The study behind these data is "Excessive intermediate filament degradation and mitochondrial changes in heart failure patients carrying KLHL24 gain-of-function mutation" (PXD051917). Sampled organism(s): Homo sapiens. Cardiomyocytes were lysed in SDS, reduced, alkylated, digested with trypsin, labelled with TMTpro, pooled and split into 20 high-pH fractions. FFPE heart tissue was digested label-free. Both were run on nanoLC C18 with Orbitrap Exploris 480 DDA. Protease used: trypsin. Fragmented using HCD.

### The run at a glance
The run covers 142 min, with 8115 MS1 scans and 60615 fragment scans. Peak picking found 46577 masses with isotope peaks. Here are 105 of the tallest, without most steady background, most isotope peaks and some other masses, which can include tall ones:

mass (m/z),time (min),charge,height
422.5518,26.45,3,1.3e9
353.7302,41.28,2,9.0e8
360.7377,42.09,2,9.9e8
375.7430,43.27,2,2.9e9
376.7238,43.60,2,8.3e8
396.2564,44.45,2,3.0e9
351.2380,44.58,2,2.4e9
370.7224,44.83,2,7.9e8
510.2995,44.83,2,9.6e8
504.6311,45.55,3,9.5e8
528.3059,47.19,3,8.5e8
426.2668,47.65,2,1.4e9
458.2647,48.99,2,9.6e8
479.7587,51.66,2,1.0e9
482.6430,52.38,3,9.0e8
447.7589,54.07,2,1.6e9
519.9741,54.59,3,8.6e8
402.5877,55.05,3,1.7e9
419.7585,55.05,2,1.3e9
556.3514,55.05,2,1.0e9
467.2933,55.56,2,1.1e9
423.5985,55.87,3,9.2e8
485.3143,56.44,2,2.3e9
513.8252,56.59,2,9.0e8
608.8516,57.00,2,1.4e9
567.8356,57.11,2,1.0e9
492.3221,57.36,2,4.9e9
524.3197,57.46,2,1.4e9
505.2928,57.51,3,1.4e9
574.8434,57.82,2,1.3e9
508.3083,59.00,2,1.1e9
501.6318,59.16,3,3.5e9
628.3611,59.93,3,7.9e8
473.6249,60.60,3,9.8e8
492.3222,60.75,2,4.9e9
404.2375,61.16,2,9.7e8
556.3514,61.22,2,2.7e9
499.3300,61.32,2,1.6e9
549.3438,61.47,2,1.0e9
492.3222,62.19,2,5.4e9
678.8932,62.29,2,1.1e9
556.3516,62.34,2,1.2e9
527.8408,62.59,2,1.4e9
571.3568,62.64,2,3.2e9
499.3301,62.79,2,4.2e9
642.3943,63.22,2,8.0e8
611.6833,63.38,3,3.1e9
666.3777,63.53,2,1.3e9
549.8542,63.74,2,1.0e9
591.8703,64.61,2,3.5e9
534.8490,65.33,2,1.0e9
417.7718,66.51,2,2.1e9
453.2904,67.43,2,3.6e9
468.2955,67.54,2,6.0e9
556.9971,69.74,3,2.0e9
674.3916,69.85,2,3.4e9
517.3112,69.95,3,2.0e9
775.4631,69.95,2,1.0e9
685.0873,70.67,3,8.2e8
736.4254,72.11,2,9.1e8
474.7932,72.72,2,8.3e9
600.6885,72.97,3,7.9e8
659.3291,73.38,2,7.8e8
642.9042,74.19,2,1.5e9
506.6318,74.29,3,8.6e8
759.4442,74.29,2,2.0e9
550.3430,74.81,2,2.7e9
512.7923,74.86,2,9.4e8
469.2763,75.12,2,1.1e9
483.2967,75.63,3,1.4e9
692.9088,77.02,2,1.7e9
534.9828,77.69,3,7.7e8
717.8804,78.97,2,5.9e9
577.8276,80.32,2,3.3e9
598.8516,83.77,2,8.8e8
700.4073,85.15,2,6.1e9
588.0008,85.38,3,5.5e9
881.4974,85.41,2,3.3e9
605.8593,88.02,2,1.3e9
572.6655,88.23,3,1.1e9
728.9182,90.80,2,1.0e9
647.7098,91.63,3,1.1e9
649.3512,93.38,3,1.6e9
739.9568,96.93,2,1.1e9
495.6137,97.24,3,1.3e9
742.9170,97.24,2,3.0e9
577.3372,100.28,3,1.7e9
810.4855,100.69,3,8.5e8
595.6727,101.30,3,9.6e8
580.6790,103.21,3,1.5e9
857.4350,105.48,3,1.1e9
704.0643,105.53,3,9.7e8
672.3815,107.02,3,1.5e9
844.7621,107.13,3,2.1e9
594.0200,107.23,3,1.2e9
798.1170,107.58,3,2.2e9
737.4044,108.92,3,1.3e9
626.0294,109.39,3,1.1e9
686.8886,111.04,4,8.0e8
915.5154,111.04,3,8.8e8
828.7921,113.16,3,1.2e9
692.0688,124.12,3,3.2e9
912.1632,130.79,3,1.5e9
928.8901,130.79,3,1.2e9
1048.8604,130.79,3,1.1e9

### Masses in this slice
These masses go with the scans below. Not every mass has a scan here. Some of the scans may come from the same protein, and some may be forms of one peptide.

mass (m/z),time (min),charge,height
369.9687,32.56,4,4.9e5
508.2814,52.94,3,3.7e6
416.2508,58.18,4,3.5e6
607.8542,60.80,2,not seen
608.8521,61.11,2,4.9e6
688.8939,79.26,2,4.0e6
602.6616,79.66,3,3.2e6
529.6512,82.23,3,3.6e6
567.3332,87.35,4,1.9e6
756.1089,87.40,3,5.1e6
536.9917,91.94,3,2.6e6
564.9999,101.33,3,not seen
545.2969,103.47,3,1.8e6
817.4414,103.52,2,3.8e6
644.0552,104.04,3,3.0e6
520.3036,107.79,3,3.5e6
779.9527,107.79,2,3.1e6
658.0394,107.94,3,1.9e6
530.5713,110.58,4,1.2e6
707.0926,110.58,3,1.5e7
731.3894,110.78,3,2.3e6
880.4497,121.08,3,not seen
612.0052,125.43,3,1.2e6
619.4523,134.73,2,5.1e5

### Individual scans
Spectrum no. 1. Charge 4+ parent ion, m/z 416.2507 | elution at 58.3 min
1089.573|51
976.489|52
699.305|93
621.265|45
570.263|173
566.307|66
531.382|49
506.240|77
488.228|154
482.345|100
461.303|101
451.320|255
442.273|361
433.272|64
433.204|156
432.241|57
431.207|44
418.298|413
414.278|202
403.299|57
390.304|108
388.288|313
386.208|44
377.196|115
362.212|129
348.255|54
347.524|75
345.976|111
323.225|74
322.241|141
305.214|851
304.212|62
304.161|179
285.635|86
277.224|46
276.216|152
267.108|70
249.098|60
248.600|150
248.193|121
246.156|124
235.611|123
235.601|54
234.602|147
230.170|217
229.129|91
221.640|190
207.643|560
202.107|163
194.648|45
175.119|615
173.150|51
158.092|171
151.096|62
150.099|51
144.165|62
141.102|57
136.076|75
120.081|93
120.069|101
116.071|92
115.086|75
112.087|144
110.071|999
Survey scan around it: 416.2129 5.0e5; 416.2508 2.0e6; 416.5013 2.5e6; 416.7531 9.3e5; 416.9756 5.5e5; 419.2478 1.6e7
Candidates: {"[TMTpro]-IIK[TMTpro]EHEER": "99%"}
Ion assignments:
110.071	H immonium
112.087	R-NH3 immonium
158.092	y1-NH3+
175.119	y1+
285.635	y4++
304.161	y2+
305.214	tag ion
390.304	a1+
418.298	b1+
433.204	y3+
482.345	b3++
531.382	b2+
566.307	y6++
570.263	y4+
699.305	y5+

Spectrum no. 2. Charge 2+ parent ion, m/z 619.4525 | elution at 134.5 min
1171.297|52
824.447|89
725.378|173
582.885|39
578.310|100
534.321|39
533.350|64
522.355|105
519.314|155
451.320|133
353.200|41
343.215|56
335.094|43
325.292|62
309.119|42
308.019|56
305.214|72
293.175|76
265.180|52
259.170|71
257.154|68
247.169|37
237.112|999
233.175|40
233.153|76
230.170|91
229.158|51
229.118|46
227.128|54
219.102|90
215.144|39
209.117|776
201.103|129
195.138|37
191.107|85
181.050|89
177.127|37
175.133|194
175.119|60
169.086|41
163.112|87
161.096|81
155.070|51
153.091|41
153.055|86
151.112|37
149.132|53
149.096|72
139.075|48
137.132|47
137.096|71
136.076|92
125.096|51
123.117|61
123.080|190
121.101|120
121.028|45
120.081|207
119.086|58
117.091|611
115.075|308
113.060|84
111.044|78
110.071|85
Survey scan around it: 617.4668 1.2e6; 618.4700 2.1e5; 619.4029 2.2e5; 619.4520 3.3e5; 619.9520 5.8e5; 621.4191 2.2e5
Candidates: no peptide assigned

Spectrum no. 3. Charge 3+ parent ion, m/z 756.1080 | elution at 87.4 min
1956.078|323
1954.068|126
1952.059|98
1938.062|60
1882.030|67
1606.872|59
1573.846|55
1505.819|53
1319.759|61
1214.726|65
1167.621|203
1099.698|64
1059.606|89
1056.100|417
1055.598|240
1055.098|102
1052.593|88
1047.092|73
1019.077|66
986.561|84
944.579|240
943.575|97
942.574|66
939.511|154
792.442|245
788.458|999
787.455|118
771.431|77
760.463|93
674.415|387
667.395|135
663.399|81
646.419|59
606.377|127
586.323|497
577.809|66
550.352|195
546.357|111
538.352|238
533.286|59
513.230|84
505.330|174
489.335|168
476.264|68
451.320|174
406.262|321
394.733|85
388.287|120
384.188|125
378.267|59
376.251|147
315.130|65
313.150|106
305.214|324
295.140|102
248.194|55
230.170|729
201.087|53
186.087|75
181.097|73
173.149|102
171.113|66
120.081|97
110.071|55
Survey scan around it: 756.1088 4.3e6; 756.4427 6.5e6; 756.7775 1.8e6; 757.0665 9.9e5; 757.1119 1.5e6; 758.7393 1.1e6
Candidates: {"[TMTpro]-TVTGEFIDK[TMTpro]ESK[TMTpro]": "99%"}
Ion assignments:
120.081	F immonium
305.214	tag ion
378.267	a1+
406.262	b1+
451.320	y1+
505.330	b2+
538.352	y2+
550.352	y4++
606.377	b3+
663.399	b4+
667.395	y3+
792.442	b5+
939.511	b6+
1052.593	b7+
1099.698	y4+
1167.621	b8+
1214.726	y5+

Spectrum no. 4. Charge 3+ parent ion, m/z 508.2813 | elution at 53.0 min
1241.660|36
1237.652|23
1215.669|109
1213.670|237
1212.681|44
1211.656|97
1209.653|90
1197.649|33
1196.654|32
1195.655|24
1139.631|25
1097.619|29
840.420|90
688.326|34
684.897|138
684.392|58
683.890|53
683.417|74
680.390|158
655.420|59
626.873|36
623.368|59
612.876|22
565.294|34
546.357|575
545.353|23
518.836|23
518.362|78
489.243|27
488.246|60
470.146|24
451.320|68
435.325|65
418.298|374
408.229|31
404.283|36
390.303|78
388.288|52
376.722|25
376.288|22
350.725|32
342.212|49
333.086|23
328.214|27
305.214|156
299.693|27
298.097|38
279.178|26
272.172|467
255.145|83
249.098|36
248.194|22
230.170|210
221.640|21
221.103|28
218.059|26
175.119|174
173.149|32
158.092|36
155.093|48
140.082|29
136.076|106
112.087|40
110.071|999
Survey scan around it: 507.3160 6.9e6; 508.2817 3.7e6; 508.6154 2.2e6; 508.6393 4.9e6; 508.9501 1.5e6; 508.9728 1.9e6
Candidates: {"[TMTpro]-LQHC[Carbamidomethyl]GDGK[TMTpro]": "99%"}
Ion assignments:
110.071	H immonium
218.059	int(C[Carbamidomethyl]G)
298.097	int(HC[Carbamidomethyl])
305.214	tag ion
333.086	int(C[Carbamidomethyl]GD)
342.212	b3++
390.303	a1+
418.298	b1+
451.320	y1+
470.146	int(HC[Carbamidomethyl]GD)
489.243	y6++
518.362	a2+
546.357	b2+
623.368	y3+
655.420	a3+
680.390	y4+
683.417	b3+
840.420	y5+

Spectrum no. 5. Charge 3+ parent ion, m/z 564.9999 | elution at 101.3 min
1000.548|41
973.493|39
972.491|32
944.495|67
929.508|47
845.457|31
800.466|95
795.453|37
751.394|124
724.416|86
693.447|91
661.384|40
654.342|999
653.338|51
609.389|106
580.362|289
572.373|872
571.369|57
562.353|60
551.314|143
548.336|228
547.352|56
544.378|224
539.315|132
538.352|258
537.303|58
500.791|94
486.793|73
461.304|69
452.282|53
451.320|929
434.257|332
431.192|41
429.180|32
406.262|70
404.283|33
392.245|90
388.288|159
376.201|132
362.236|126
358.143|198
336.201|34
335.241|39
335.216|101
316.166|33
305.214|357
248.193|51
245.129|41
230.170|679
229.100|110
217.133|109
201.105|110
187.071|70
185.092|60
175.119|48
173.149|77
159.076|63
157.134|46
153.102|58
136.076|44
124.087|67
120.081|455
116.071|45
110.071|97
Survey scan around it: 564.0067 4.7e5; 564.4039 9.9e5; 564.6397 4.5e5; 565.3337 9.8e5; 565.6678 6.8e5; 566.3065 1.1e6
Candidates: {"[TMTpro]-GPLPMEAIEK[TMTpro]": "99%"}
Ion assignments:
305.214	tag ion
358.143	int(PME)
362.236	b1+
429.180	int(PMEA)
451.320	y1+
544.378	a3+
562.353	y2-H2O+
572.373	b3+
580.362	y2+
693.447	y3+
800.466	b5+
929.508	b6+
1000.548	b7+

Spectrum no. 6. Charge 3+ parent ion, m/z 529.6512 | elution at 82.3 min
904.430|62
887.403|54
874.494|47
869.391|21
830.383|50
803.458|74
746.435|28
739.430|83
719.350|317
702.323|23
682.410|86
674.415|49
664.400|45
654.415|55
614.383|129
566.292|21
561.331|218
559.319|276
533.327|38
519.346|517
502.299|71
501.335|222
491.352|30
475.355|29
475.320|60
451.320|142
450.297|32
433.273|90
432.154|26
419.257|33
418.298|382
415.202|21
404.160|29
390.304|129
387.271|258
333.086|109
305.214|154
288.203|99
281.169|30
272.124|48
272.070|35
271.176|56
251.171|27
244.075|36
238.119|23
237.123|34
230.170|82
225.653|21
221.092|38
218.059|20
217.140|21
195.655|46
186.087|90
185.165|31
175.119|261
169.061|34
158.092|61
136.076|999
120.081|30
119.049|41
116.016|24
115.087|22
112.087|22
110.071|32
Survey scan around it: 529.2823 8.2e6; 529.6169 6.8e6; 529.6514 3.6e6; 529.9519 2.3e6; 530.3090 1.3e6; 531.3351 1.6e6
Candidates: {"[TMTpro]-QQLEAVYK[TMTpro]": "99%"}
Ion assignments:
136.076	Y immonium
305.214	tag ion
433.273	b1+
451.320	y1+
561.331	b2+
614.383	y2+
674.415	b3+
803.458	b4+
874.494	b5+
Another precursor seems to contribute: [TMTpro]-ITYGQC[Carbamidomethyl]GDVLR (3+), giving y1+ 175.119, y2+ 288.203, y3+ 387.271, y4+ 502.299, b2+ 519.346, y5+ 559.319, b3+ 682.410, y6+ 719.350, b4+ 739.430, y8+ 904.430

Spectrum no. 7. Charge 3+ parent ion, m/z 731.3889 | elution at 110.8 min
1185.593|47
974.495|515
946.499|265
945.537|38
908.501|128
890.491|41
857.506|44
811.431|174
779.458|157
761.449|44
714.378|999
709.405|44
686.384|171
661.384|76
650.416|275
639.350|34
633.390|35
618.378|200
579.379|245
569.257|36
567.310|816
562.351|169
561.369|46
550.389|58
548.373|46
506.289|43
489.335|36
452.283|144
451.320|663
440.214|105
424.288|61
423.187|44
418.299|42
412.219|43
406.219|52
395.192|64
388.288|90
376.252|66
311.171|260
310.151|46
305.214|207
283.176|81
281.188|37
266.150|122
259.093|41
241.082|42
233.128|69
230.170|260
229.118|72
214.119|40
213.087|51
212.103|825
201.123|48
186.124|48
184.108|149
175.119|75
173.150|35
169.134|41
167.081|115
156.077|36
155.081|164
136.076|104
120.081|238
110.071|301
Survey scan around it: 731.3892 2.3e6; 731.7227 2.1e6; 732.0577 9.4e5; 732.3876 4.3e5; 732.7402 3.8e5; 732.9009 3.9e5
Candidates: {"[TMTpro]-FDFPYPNVEEAQK[TMTpro]": "99%"}
Ion assignments:
120.081	F immonium
136.076	Y immonium
184.108	int(PN-CO)
186.124	int(NV-CO)
201.123	int(VE-CO)
212.103	int(PN)
214.119	int(NV)
229.118	int(VE)
241.082	int(EE-H2O)
259.093	int(EE)
305.214	tag ion
311.171	int(PNV)
424.288	a1+
440.214	int(PNVE)
451.320	y1+
452.283	b1+
561.369	y2-H2O+
562.351	y2-NH3+
567.310	b2+
569.257	int(PNVEE)
579.379	y2+
633.390	y3-NH3+
650.416	y3+
686.384	a3+
714.378	b3+
761.449	y4-H2O+
779.458	y4+
811.431	b4+
890.491	y5-H2O+
908.501	y5+
946.499	a5+
974.495	b5+
1185.593	b7+

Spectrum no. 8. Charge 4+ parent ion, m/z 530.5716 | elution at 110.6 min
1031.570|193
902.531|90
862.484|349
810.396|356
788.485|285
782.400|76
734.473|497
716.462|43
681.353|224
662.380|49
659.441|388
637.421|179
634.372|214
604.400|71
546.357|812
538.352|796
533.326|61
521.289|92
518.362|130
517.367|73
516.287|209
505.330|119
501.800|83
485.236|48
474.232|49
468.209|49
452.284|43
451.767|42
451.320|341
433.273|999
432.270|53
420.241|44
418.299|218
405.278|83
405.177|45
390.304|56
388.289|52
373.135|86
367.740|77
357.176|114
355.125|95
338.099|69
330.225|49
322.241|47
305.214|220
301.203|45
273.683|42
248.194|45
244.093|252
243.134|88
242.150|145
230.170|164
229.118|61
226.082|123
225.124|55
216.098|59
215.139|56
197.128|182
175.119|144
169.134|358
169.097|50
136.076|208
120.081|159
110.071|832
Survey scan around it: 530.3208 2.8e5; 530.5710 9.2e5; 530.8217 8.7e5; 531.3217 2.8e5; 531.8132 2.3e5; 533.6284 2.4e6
Candidates: {"[TMTpro]-QILENELQIPVSK[TMTpro]": "99%"}
Ion assignments:
169.134	int(PV-CO)
197.128	int(PV)
215.139	int(LE-CO)
216.098	int(EN-CO)
225.124	int(LE-H2O)
226.082	int(EN-H2O)
242.150	int(LQ)
243.134	int(LE)
244.093	int(EN)
305.214	tag ion
355.125	int(ENE-H2O)
357.176	int(LEN)
367.740	y4++
373.135	int(ENE)
405.278	a1+
433.273	b1+
451.320	y1+
452.284	int(LQIP)
485.236	int(NELQ)
518.362	a2+
538.352	y2+
546.357	b2+
637.421	y3+
659.441	b3+
716.462	y4-H2O+
734.473	y4+
788.485	b4+
902.531	b5+
1031.570	b6+

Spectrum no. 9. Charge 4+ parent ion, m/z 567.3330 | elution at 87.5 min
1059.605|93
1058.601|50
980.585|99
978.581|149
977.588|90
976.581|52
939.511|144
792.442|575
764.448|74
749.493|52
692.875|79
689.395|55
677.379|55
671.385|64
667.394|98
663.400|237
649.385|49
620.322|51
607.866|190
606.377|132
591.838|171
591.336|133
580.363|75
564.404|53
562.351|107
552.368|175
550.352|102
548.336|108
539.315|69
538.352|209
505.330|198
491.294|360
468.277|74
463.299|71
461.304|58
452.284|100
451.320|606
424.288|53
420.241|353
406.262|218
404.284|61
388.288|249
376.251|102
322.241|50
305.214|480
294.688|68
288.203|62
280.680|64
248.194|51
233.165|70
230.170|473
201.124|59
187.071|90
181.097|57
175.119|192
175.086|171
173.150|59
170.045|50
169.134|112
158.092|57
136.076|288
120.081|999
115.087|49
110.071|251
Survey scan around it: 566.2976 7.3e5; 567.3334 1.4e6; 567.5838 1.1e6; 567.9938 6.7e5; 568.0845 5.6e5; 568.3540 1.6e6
Same neutral mass as scan 3, at another charge and at about the same time. The peaks in common include that scan's b3+, b4+, b5+, b6+, y1+, y2+, y3+ and y4++.
Candidates: {"[TMTpro]-TVTGEFIDK[TMTpro]ESK[TMTpro]": "99%"}
Ion assignments:
120.081	F immonium
305.214	tag ion
406.262	b1+
451.320	y1+
505.330	b2+
538.352	y2+
550.352	y4++
606.377	b3+
607.866	y5++
649.385	y3-H2O+
663.400	b4+
667.394	y3+
677.379	int(DK[TMTpro]E)
764.448	a5+
792.442	b5+
939.511	b6+

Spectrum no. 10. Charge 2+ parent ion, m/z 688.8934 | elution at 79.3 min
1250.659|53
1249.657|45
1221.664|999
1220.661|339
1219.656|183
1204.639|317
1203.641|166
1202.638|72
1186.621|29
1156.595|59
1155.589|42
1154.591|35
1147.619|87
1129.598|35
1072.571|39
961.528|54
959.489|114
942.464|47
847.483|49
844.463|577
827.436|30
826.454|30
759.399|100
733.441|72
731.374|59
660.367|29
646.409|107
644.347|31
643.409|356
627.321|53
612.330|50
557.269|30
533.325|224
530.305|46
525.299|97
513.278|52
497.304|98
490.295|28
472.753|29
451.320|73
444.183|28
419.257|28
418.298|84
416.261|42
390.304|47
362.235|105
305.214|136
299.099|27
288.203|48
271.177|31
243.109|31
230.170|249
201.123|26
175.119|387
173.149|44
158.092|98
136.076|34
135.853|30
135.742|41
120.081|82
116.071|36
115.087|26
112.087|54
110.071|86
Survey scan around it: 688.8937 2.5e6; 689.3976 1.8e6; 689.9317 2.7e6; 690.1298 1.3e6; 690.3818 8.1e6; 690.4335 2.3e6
Candidates: {"[TMTpro]-LDISNNQLR": "99%"}
Ion assignments:
112.087	R-NH3 immonium
158.092	y1-NH3+
175.119	y1+
271.177	y2-NH3+
288.203	y2+
305.214	tag ion
390.304	a1+
416.261	y3+
418.298	b1+
444.183	int(SNNQ)
513.278	y4-NH3+
530.305	y4+
533.325	b2+
627.321	y5-NH3+
644.347	y5+
646.409	b3+
731.374	y6+
733.441	b4+
826.454	y7-H2O+
827.436	y7-NH3+
844.463	y7+
847.483	b5+
942.464	y8-NH3+
959.489	y8+
961.528	b6+

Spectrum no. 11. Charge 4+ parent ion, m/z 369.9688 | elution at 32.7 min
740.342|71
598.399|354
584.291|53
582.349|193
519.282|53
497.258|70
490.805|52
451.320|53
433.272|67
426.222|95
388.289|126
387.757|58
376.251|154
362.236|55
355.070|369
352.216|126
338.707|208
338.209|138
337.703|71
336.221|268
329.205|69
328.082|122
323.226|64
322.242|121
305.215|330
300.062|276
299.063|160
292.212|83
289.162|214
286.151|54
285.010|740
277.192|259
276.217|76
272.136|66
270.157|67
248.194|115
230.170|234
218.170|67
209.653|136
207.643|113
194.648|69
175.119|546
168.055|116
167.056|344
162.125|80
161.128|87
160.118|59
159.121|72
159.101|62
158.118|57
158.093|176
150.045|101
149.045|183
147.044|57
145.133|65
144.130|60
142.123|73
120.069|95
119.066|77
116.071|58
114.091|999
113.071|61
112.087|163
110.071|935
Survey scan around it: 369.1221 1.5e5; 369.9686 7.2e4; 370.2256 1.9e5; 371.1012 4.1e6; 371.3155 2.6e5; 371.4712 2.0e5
Candidates: {"[TMTpro]-K[TMTpro]ENAHNR": "99%"}
Ion assignments:
110.071	H immonium
112.087	R-NH3 immonium
158.093	y1-NH3+
175.119	y1+
272.136	y2-NH3+
289.162	y2+
305.215	tag ion
426.222	y3+
490.805	b3++
497.258	y4+
740.342	y6+

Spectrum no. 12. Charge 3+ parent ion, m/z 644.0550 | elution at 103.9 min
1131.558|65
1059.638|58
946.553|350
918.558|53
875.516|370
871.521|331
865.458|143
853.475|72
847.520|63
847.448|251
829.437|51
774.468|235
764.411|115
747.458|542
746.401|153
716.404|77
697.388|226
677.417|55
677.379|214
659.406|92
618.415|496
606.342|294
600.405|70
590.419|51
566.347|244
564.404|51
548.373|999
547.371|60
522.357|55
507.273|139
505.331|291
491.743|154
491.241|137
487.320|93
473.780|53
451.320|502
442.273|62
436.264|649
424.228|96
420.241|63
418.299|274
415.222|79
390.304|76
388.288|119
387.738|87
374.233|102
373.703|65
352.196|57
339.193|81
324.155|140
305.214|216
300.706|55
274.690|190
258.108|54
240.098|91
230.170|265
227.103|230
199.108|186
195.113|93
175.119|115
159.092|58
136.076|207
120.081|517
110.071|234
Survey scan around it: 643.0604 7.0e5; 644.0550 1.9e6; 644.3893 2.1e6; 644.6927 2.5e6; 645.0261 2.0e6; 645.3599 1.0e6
Candidates: {"[TMTpro]-LSLEQALPPEPK[TMTpro]": "99%"}
Ion assignments:
195.113	int(PP)
199.108	int(PE-CO)
227.103	int(PE)
240.098	int(EQ-H2O)
258.108	int(EQ)
274.690	y2++
305.214	tag ion
324.155	int(PPE)
387.738	y4++
390.304	a1+
418.299	b1+
436.264	y5++
451.320	y1+
487.320	b2-H2O+
505.331	b2+
548.373	y2+
590.419	a3+
600.405	b3-H2O+
618.415	b3+
659.406	y3-H2O+
677.417	y3+
747.458	b4+
774.468	y4+
847.520	a5+
871.521	y5+
875.516	b5+
918.558	a6+
946.553	b6+
1059.638	b7+
Another precursor seems to contribute: [TMTpro]-DSVASTITGVMDK[TMTpro] (3+), giving b2+ 507.273, y2+ 566.347, b3+ 606.342, b4+ 677.379, y3+ 697.388, b5+ 764.411, y5+ 853.475, b6+ 865.458

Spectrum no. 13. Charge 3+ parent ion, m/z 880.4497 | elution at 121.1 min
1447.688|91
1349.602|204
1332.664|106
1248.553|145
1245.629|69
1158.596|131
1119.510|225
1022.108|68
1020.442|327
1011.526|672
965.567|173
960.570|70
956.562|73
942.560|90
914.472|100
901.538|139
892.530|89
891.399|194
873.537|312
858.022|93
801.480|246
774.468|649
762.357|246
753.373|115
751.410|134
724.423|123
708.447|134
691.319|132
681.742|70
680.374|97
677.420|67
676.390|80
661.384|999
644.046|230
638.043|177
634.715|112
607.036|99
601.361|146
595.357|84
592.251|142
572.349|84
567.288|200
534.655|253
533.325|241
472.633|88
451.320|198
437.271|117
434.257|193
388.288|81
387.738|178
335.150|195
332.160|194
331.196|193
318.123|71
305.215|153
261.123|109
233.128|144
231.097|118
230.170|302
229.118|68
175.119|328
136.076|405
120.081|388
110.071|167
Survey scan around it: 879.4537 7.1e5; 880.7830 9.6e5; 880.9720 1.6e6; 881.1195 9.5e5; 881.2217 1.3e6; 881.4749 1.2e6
Candidates: {"[TMTpro]-EVQIVSTMDSSFPYAIYTQR": "99%"}
Ion assignments:
120.081	F immonium
136.076	Y immonium
175.119	y1+
233.128	int(PY-CO)
261.123	int(PY)
305.215	tag ion
332.160	int(SFP)
434.257	b1+
533.325	b2+
567.288	y4+
661.384	b3+
680.374	y5+
751.410	y6+
774.468	b4+
873.537	b5+
914.472	y7+
942.560	b6-H2O+
960.570	b6+
1011.526	y8+
1158.596	y9+
1245.629	y10+
1332.664	y11+
1447.688	y12+
Another precursor seems to contribute: [TMTpro]-K[TMTpro]K[TMTpro]MDADLSQLQTEVEEAVQEC[Carbamidomethyl]R (4+), giving y2+ 335.150, y4+ 592.251, y5+ 691.319, y6+ 762.357, y7+ 891.399, y8+ 1020.442, y9+ 1119.510, y10+ 1248.553, y11+ 1349.602

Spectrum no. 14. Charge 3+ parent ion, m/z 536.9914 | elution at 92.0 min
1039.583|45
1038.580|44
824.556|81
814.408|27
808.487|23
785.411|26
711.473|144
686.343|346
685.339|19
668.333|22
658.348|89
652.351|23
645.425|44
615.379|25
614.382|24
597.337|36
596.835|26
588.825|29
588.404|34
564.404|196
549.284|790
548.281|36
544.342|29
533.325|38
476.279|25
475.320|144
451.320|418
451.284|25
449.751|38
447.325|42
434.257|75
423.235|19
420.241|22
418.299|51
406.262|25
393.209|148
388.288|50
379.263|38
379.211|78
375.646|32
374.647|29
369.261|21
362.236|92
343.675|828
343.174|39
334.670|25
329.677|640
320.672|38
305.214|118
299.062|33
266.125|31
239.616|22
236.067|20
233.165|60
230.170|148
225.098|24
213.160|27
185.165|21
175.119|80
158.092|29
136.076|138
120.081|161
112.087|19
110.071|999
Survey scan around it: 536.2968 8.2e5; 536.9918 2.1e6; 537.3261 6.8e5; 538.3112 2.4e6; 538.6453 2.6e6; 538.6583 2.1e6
Candidates: {"[TMTpro]-EDHVLFIK[TMTpro]": "99%"}
Ion assignments:
110.071	H immonium
120.081	F immonium
185.165	int(VL-CO)
213.160	int(VL)
305.214	tag ion
334.670	b3-H2O++
343.675	b3++
393.209	b4++
406.262	a1+
434.257	b1+
449.751	b5++
451.320	y1+
549.284	b2+
564.404	y2+
658.348	a3+
668.333	b3-H2O+
686.343	b3+
711.473	y3+
785.411	b4+
824.556	y4+

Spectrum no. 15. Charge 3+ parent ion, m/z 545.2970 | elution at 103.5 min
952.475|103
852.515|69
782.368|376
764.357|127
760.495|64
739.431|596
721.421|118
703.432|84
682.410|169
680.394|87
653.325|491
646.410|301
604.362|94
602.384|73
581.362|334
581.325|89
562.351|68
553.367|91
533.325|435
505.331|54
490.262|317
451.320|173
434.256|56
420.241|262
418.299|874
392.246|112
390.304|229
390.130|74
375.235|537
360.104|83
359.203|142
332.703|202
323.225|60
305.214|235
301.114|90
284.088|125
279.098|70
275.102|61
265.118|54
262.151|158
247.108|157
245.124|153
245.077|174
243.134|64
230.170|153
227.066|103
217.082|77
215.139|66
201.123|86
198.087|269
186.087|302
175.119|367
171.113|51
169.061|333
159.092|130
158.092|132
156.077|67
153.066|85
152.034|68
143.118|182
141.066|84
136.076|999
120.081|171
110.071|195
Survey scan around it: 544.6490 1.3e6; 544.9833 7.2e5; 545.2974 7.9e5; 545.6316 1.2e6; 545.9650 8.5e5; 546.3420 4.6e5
Candidates: {"[TMTpro]-LYTGLEYDLSR": "99%"}
Ion assignments:
136.076	Y immonium
143.118	int(GL-CO)
158.092	y1-NH3+
171.113	int(GL)
175.119	y1+
201.123	int(LS)
215.139	int(LE-CO)
243.134	int(LE)
245.124	y2-NH3+
247.108	int(YT-H2O)
262.151	y2+
265.118	int(YT)
279.098	int(YD)
305.214	tag ion
375.235	y3+
390.304	a1+
418.299	b1+
490.262	y4+
553.367	a2+
581.362	b2+
653.325	y5+
682.410	b3+
721.421	b4-H2O+
739.431	b4+
764.357	y6-H2O+
782.368	y6+
852.515	b5+
952.475	y8+

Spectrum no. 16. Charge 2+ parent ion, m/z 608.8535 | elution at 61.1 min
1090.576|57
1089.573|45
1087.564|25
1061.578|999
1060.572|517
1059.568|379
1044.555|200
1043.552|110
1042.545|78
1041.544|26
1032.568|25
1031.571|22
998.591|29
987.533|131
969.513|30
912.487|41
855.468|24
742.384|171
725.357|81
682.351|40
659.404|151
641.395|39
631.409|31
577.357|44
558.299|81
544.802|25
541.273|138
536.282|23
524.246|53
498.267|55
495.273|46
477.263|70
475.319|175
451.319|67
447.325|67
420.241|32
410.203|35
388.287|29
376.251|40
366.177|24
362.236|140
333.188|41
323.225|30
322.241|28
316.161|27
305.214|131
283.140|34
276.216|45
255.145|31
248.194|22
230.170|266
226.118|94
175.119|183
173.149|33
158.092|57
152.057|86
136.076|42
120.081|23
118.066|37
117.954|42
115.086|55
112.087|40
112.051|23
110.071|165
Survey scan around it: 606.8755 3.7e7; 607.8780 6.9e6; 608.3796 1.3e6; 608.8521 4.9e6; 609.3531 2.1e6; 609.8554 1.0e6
Candidates: {"[TMTpro]-GLPSPQGTR": "99%"}
Ion assignments:
112.087	R-NH3 immonium
158.092	y1-NH3+
175.119	y1+
283.140	int(PQG)
305.214	tag ion
316.161	y3-NH3+
333.188	y3+
362.236	b1+
410.203	int(PSPQ)
447.325	a2+
475.319	b2+
541.273	y5-NH3+
558.299	y5+
631.409	a4+
641.395	b4-H2O+
659.404	b4+
725.357	y7-NH3+
742.384	y7+
855.468	y8+

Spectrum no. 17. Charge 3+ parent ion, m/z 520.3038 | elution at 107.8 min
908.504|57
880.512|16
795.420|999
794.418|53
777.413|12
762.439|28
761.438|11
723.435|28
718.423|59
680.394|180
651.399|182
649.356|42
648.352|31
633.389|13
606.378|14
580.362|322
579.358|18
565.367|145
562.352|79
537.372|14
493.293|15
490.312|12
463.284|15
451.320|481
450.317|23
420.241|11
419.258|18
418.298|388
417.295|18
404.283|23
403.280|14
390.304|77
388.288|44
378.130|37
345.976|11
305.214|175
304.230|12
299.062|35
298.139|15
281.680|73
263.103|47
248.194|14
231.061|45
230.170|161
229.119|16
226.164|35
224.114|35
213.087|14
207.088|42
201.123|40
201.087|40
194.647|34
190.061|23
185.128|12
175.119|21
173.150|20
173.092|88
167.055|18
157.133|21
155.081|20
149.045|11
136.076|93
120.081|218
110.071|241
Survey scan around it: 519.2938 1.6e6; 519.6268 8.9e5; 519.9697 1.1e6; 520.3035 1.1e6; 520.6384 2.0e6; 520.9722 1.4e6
Candidates: {"[TMTpro]-LFDDLAEK[TMTpro]": "99%"}
Ion assignments:
120.081	F immonium
157.133	int(LA-CO)
173.092	int(AE-CO)
185.128	int(LA)
201.087	int(AE)
201.123	int(DL-CO)
226.164	y1++
229.119	int(DL)
231.061	int(DD)
263.103	int(FD)
281.680	y2-H2O++
305.214	tag ion
378.130	int(FDD)
390.304	a1+
418.298	b1+
451.320	y1+
537.372	a2+
562.352	y2-H2O+
565.367	b2+
580.362	y2+
633.389	y3-H2O+
651.399	y3+
680.394	b3+
777.413	b4-H2O+
795.420	b4+
880.512	a5+
908.504	b5+

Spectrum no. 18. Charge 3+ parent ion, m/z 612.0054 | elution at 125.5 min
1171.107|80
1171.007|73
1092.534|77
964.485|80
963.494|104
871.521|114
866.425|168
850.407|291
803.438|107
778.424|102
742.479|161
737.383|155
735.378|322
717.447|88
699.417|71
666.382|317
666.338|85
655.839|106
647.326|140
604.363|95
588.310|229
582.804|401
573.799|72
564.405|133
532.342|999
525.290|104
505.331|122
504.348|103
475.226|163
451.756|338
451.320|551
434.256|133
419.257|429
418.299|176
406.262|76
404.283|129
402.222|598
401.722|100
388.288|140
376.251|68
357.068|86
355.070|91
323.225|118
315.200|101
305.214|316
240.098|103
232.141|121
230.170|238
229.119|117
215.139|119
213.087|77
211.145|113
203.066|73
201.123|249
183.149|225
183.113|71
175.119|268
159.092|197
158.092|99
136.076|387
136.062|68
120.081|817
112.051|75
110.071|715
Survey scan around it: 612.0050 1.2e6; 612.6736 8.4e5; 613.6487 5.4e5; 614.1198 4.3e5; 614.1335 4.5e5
Candidates: {"[TMTpro]-NLPLELDFLNEGR": "99%"}
Ion assignments:
120.081	F immonium
158.092	y1-NH3+
175.119	y1+
232.141	y2+
305.214	tag ion
419.257	b1+
475.226	y4+
504.348	a2+
532.342	b2+
588.310	y5+
735.378	y6+
742.479	b4+
850.407	y7+
871.521	b5+
963.494	y8+
1092.534	y9+

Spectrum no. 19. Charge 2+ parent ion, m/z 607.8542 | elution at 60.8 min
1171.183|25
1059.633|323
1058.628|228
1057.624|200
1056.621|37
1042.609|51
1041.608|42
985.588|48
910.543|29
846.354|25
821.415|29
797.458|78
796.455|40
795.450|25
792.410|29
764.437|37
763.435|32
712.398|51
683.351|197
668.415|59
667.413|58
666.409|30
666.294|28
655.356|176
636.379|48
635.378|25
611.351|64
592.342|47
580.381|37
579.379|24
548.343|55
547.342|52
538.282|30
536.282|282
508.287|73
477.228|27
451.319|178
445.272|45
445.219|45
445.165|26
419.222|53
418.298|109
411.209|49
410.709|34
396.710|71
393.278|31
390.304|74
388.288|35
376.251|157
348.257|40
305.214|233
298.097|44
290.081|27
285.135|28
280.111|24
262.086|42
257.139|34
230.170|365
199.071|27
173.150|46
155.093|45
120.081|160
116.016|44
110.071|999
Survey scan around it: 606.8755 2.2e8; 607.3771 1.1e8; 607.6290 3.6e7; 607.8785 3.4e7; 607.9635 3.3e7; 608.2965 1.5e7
Candidates: no confident match

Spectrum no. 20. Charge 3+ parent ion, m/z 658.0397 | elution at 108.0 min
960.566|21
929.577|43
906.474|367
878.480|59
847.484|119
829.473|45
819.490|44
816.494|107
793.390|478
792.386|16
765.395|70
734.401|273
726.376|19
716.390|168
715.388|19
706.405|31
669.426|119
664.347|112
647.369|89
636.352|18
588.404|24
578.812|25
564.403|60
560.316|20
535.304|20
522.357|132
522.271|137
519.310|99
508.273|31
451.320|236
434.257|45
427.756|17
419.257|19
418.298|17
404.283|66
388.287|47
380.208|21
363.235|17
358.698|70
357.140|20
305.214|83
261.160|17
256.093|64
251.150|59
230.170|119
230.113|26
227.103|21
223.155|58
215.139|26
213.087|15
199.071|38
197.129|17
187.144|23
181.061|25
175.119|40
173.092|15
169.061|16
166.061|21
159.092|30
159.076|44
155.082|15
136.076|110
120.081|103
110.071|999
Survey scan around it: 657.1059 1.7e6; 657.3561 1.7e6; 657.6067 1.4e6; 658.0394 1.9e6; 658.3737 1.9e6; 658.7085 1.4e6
Candidates: {"[TMTpro]-ETEEIHLFFAK[TMTpro]": "99%"}
Ion assignments:
110.071	H immonium
120.081	F immonium
223.155	int(IH-CO)
251.150	int(IH)
261.160	int(LF)
305.214	tag ion
434.257	b1+
451.320	y1+
522.271	b6++
522.357	y2+
535.304	b2+
578.812	b7++
636.352	a3+
664.347	b3+
669.426	y3+
765.395	a4+
793.390	b4+
816.494	y4+
878.480	a5+
906.474	b5+
929.577	y5+

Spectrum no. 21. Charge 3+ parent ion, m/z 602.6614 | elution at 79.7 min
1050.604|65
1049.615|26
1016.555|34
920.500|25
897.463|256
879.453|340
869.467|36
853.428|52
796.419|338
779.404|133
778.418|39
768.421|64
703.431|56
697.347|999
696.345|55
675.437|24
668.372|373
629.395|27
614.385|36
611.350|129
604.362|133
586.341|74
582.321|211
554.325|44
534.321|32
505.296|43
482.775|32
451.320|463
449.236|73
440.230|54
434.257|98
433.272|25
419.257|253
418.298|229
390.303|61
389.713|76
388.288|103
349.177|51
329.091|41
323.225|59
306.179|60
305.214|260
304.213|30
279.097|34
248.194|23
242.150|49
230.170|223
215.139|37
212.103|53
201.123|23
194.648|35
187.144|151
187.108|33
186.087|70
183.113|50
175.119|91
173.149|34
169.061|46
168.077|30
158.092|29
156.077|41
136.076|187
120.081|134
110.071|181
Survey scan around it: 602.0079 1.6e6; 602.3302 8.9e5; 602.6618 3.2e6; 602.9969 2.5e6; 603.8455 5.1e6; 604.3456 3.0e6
Candidates: {"[TMTpro]-NYDVTIQGC[Carbamidomethyl]K[TMTpro]": "99%"}
Ion assignments:
136.076	Y immonium
158.092	int(QG-CO)
183.113	int(VT-H2O)
186.087	int(QG)
187.144	int(TI-CO)
201.123	int(VT)
215.139	int(TI)
242.150	int(IQ)
279.097	int(YD)
305.214	tag ion
306.179	y2++
419.257	b1+
451.320	y1+
554.325	a2+
582.321	b2+
611.350	y2+
668.372	y3+
697.347	b3+
768.421	a4+
778.418	y4-H2O+
796.419	b4+
869.467	a5+
879.453	b5-H2O+
897.463	b5+

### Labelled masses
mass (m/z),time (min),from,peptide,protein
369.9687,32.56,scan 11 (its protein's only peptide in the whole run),[TMTpro]-K[TMTpro]ENAHNR,MIA2 (or a close relative) (rests on one peptide)
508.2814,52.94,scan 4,[TMTpro]-LQHC[Carbamidomethyl]GDGK[TMTpro],PSME4
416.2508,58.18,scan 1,[TMTpro]-IIK[TMTpro]EHEER,EFR3B
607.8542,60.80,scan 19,unknown,-
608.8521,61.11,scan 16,[TMTpro]-GLPSPQGTR,ALPK3
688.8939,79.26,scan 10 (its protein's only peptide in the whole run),[TMTpro]-LDISNNQLR,FLRT2 (rests on one peptide)
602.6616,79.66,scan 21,[TMTpro]-NYDVTIQGC[Carbamidomethyl]K[TMTpro],ALPK3
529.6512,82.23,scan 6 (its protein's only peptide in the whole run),[TMTpro]-QQLEAVYK[TMTpro],ATF7IP (rests on one peptide)
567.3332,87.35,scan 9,[TMTpro]-TVTGEFIDK[TMTpro]ESK[TMTpro],IGSF3
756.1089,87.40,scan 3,[TMTpro]-TVTGEFIDK[TMTpro]ESK[TMTpro],IGSF3
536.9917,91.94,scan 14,[TMTpro]-EDHVLFIK[TMTpro],PSME4
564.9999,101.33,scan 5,[TMTpro]-GPLPMEAIEK[TMTpro],CC2D1A
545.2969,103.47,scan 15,[TMTpro]-LYTGLEYDLSR,PSME4
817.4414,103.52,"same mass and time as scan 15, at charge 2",[TMTpro]-LYTGLEYDLSR,PSME4
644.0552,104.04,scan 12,[TMTpro]-LSLEQALPPEPK[TMTpro],FAF1
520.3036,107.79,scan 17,[TMTpro]-LFDDLAEK[TMTpro],PSME4
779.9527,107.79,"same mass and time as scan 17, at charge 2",[TMTpro]-LFDDLAEK[TMTpro],PSME4
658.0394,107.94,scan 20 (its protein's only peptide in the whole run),[TMTpro]-ETEEIHLFFAK[TMTpro],ARHGEF9 (rests on one peptide)
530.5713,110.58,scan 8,[TMTpro]-QILENELQIPVSK[TMTpro],FAF1
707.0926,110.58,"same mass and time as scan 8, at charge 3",[TMTpro]-QILENELQIPVSK[TMTpro],FAF1
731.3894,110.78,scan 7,[TMTpro]-FDFPYPNVEEAQK[TMTpro],CC2D1A
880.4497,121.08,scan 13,[TMTpro]-EVQIVSTMDSSFPYAIYTQR,IGSF3
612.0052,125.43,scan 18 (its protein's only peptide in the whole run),[TMTpro]-NLPLELDFLNEGR,ADCK1 (rests on one peptide)
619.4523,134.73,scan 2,unknown,-

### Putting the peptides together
- Scans 3, 9 and 13: 2 peptides of Immunoglobulin superfamily member 3 (IGSF3, O75054). These scans cover residues 68-87 and 384-395 of its 1194 residues.
- Scans 4, 14, 15 and 17: 4 peptides of Proteasome activator complex subunit 4 (PSME4, Q14997). These scans cover residues 93-100, 795-802, 851-861 and 1075-1082 of its 1843 residues.
- Scans 5 and 7: 2 peptides of Coiled-coil and C2 domain-containing protein 1A (CC2D1A, Q6P1N0). These scans cover residues 66-75 and 684-696 of its 951 residues.
- Scans 8 and 12: 2 peptides of FAS-associated factor 1 (FAF1, Q9UNN5). These scans cover residues 127-139 and 555-566 of its 650 residues.
- Scans 16 and 21: 2 peptides of Alpha-protein kinase 3 (ALPK3, Q96L96). These scans cover residues 1464-1473 and 1660-1668 of its 1705 residues.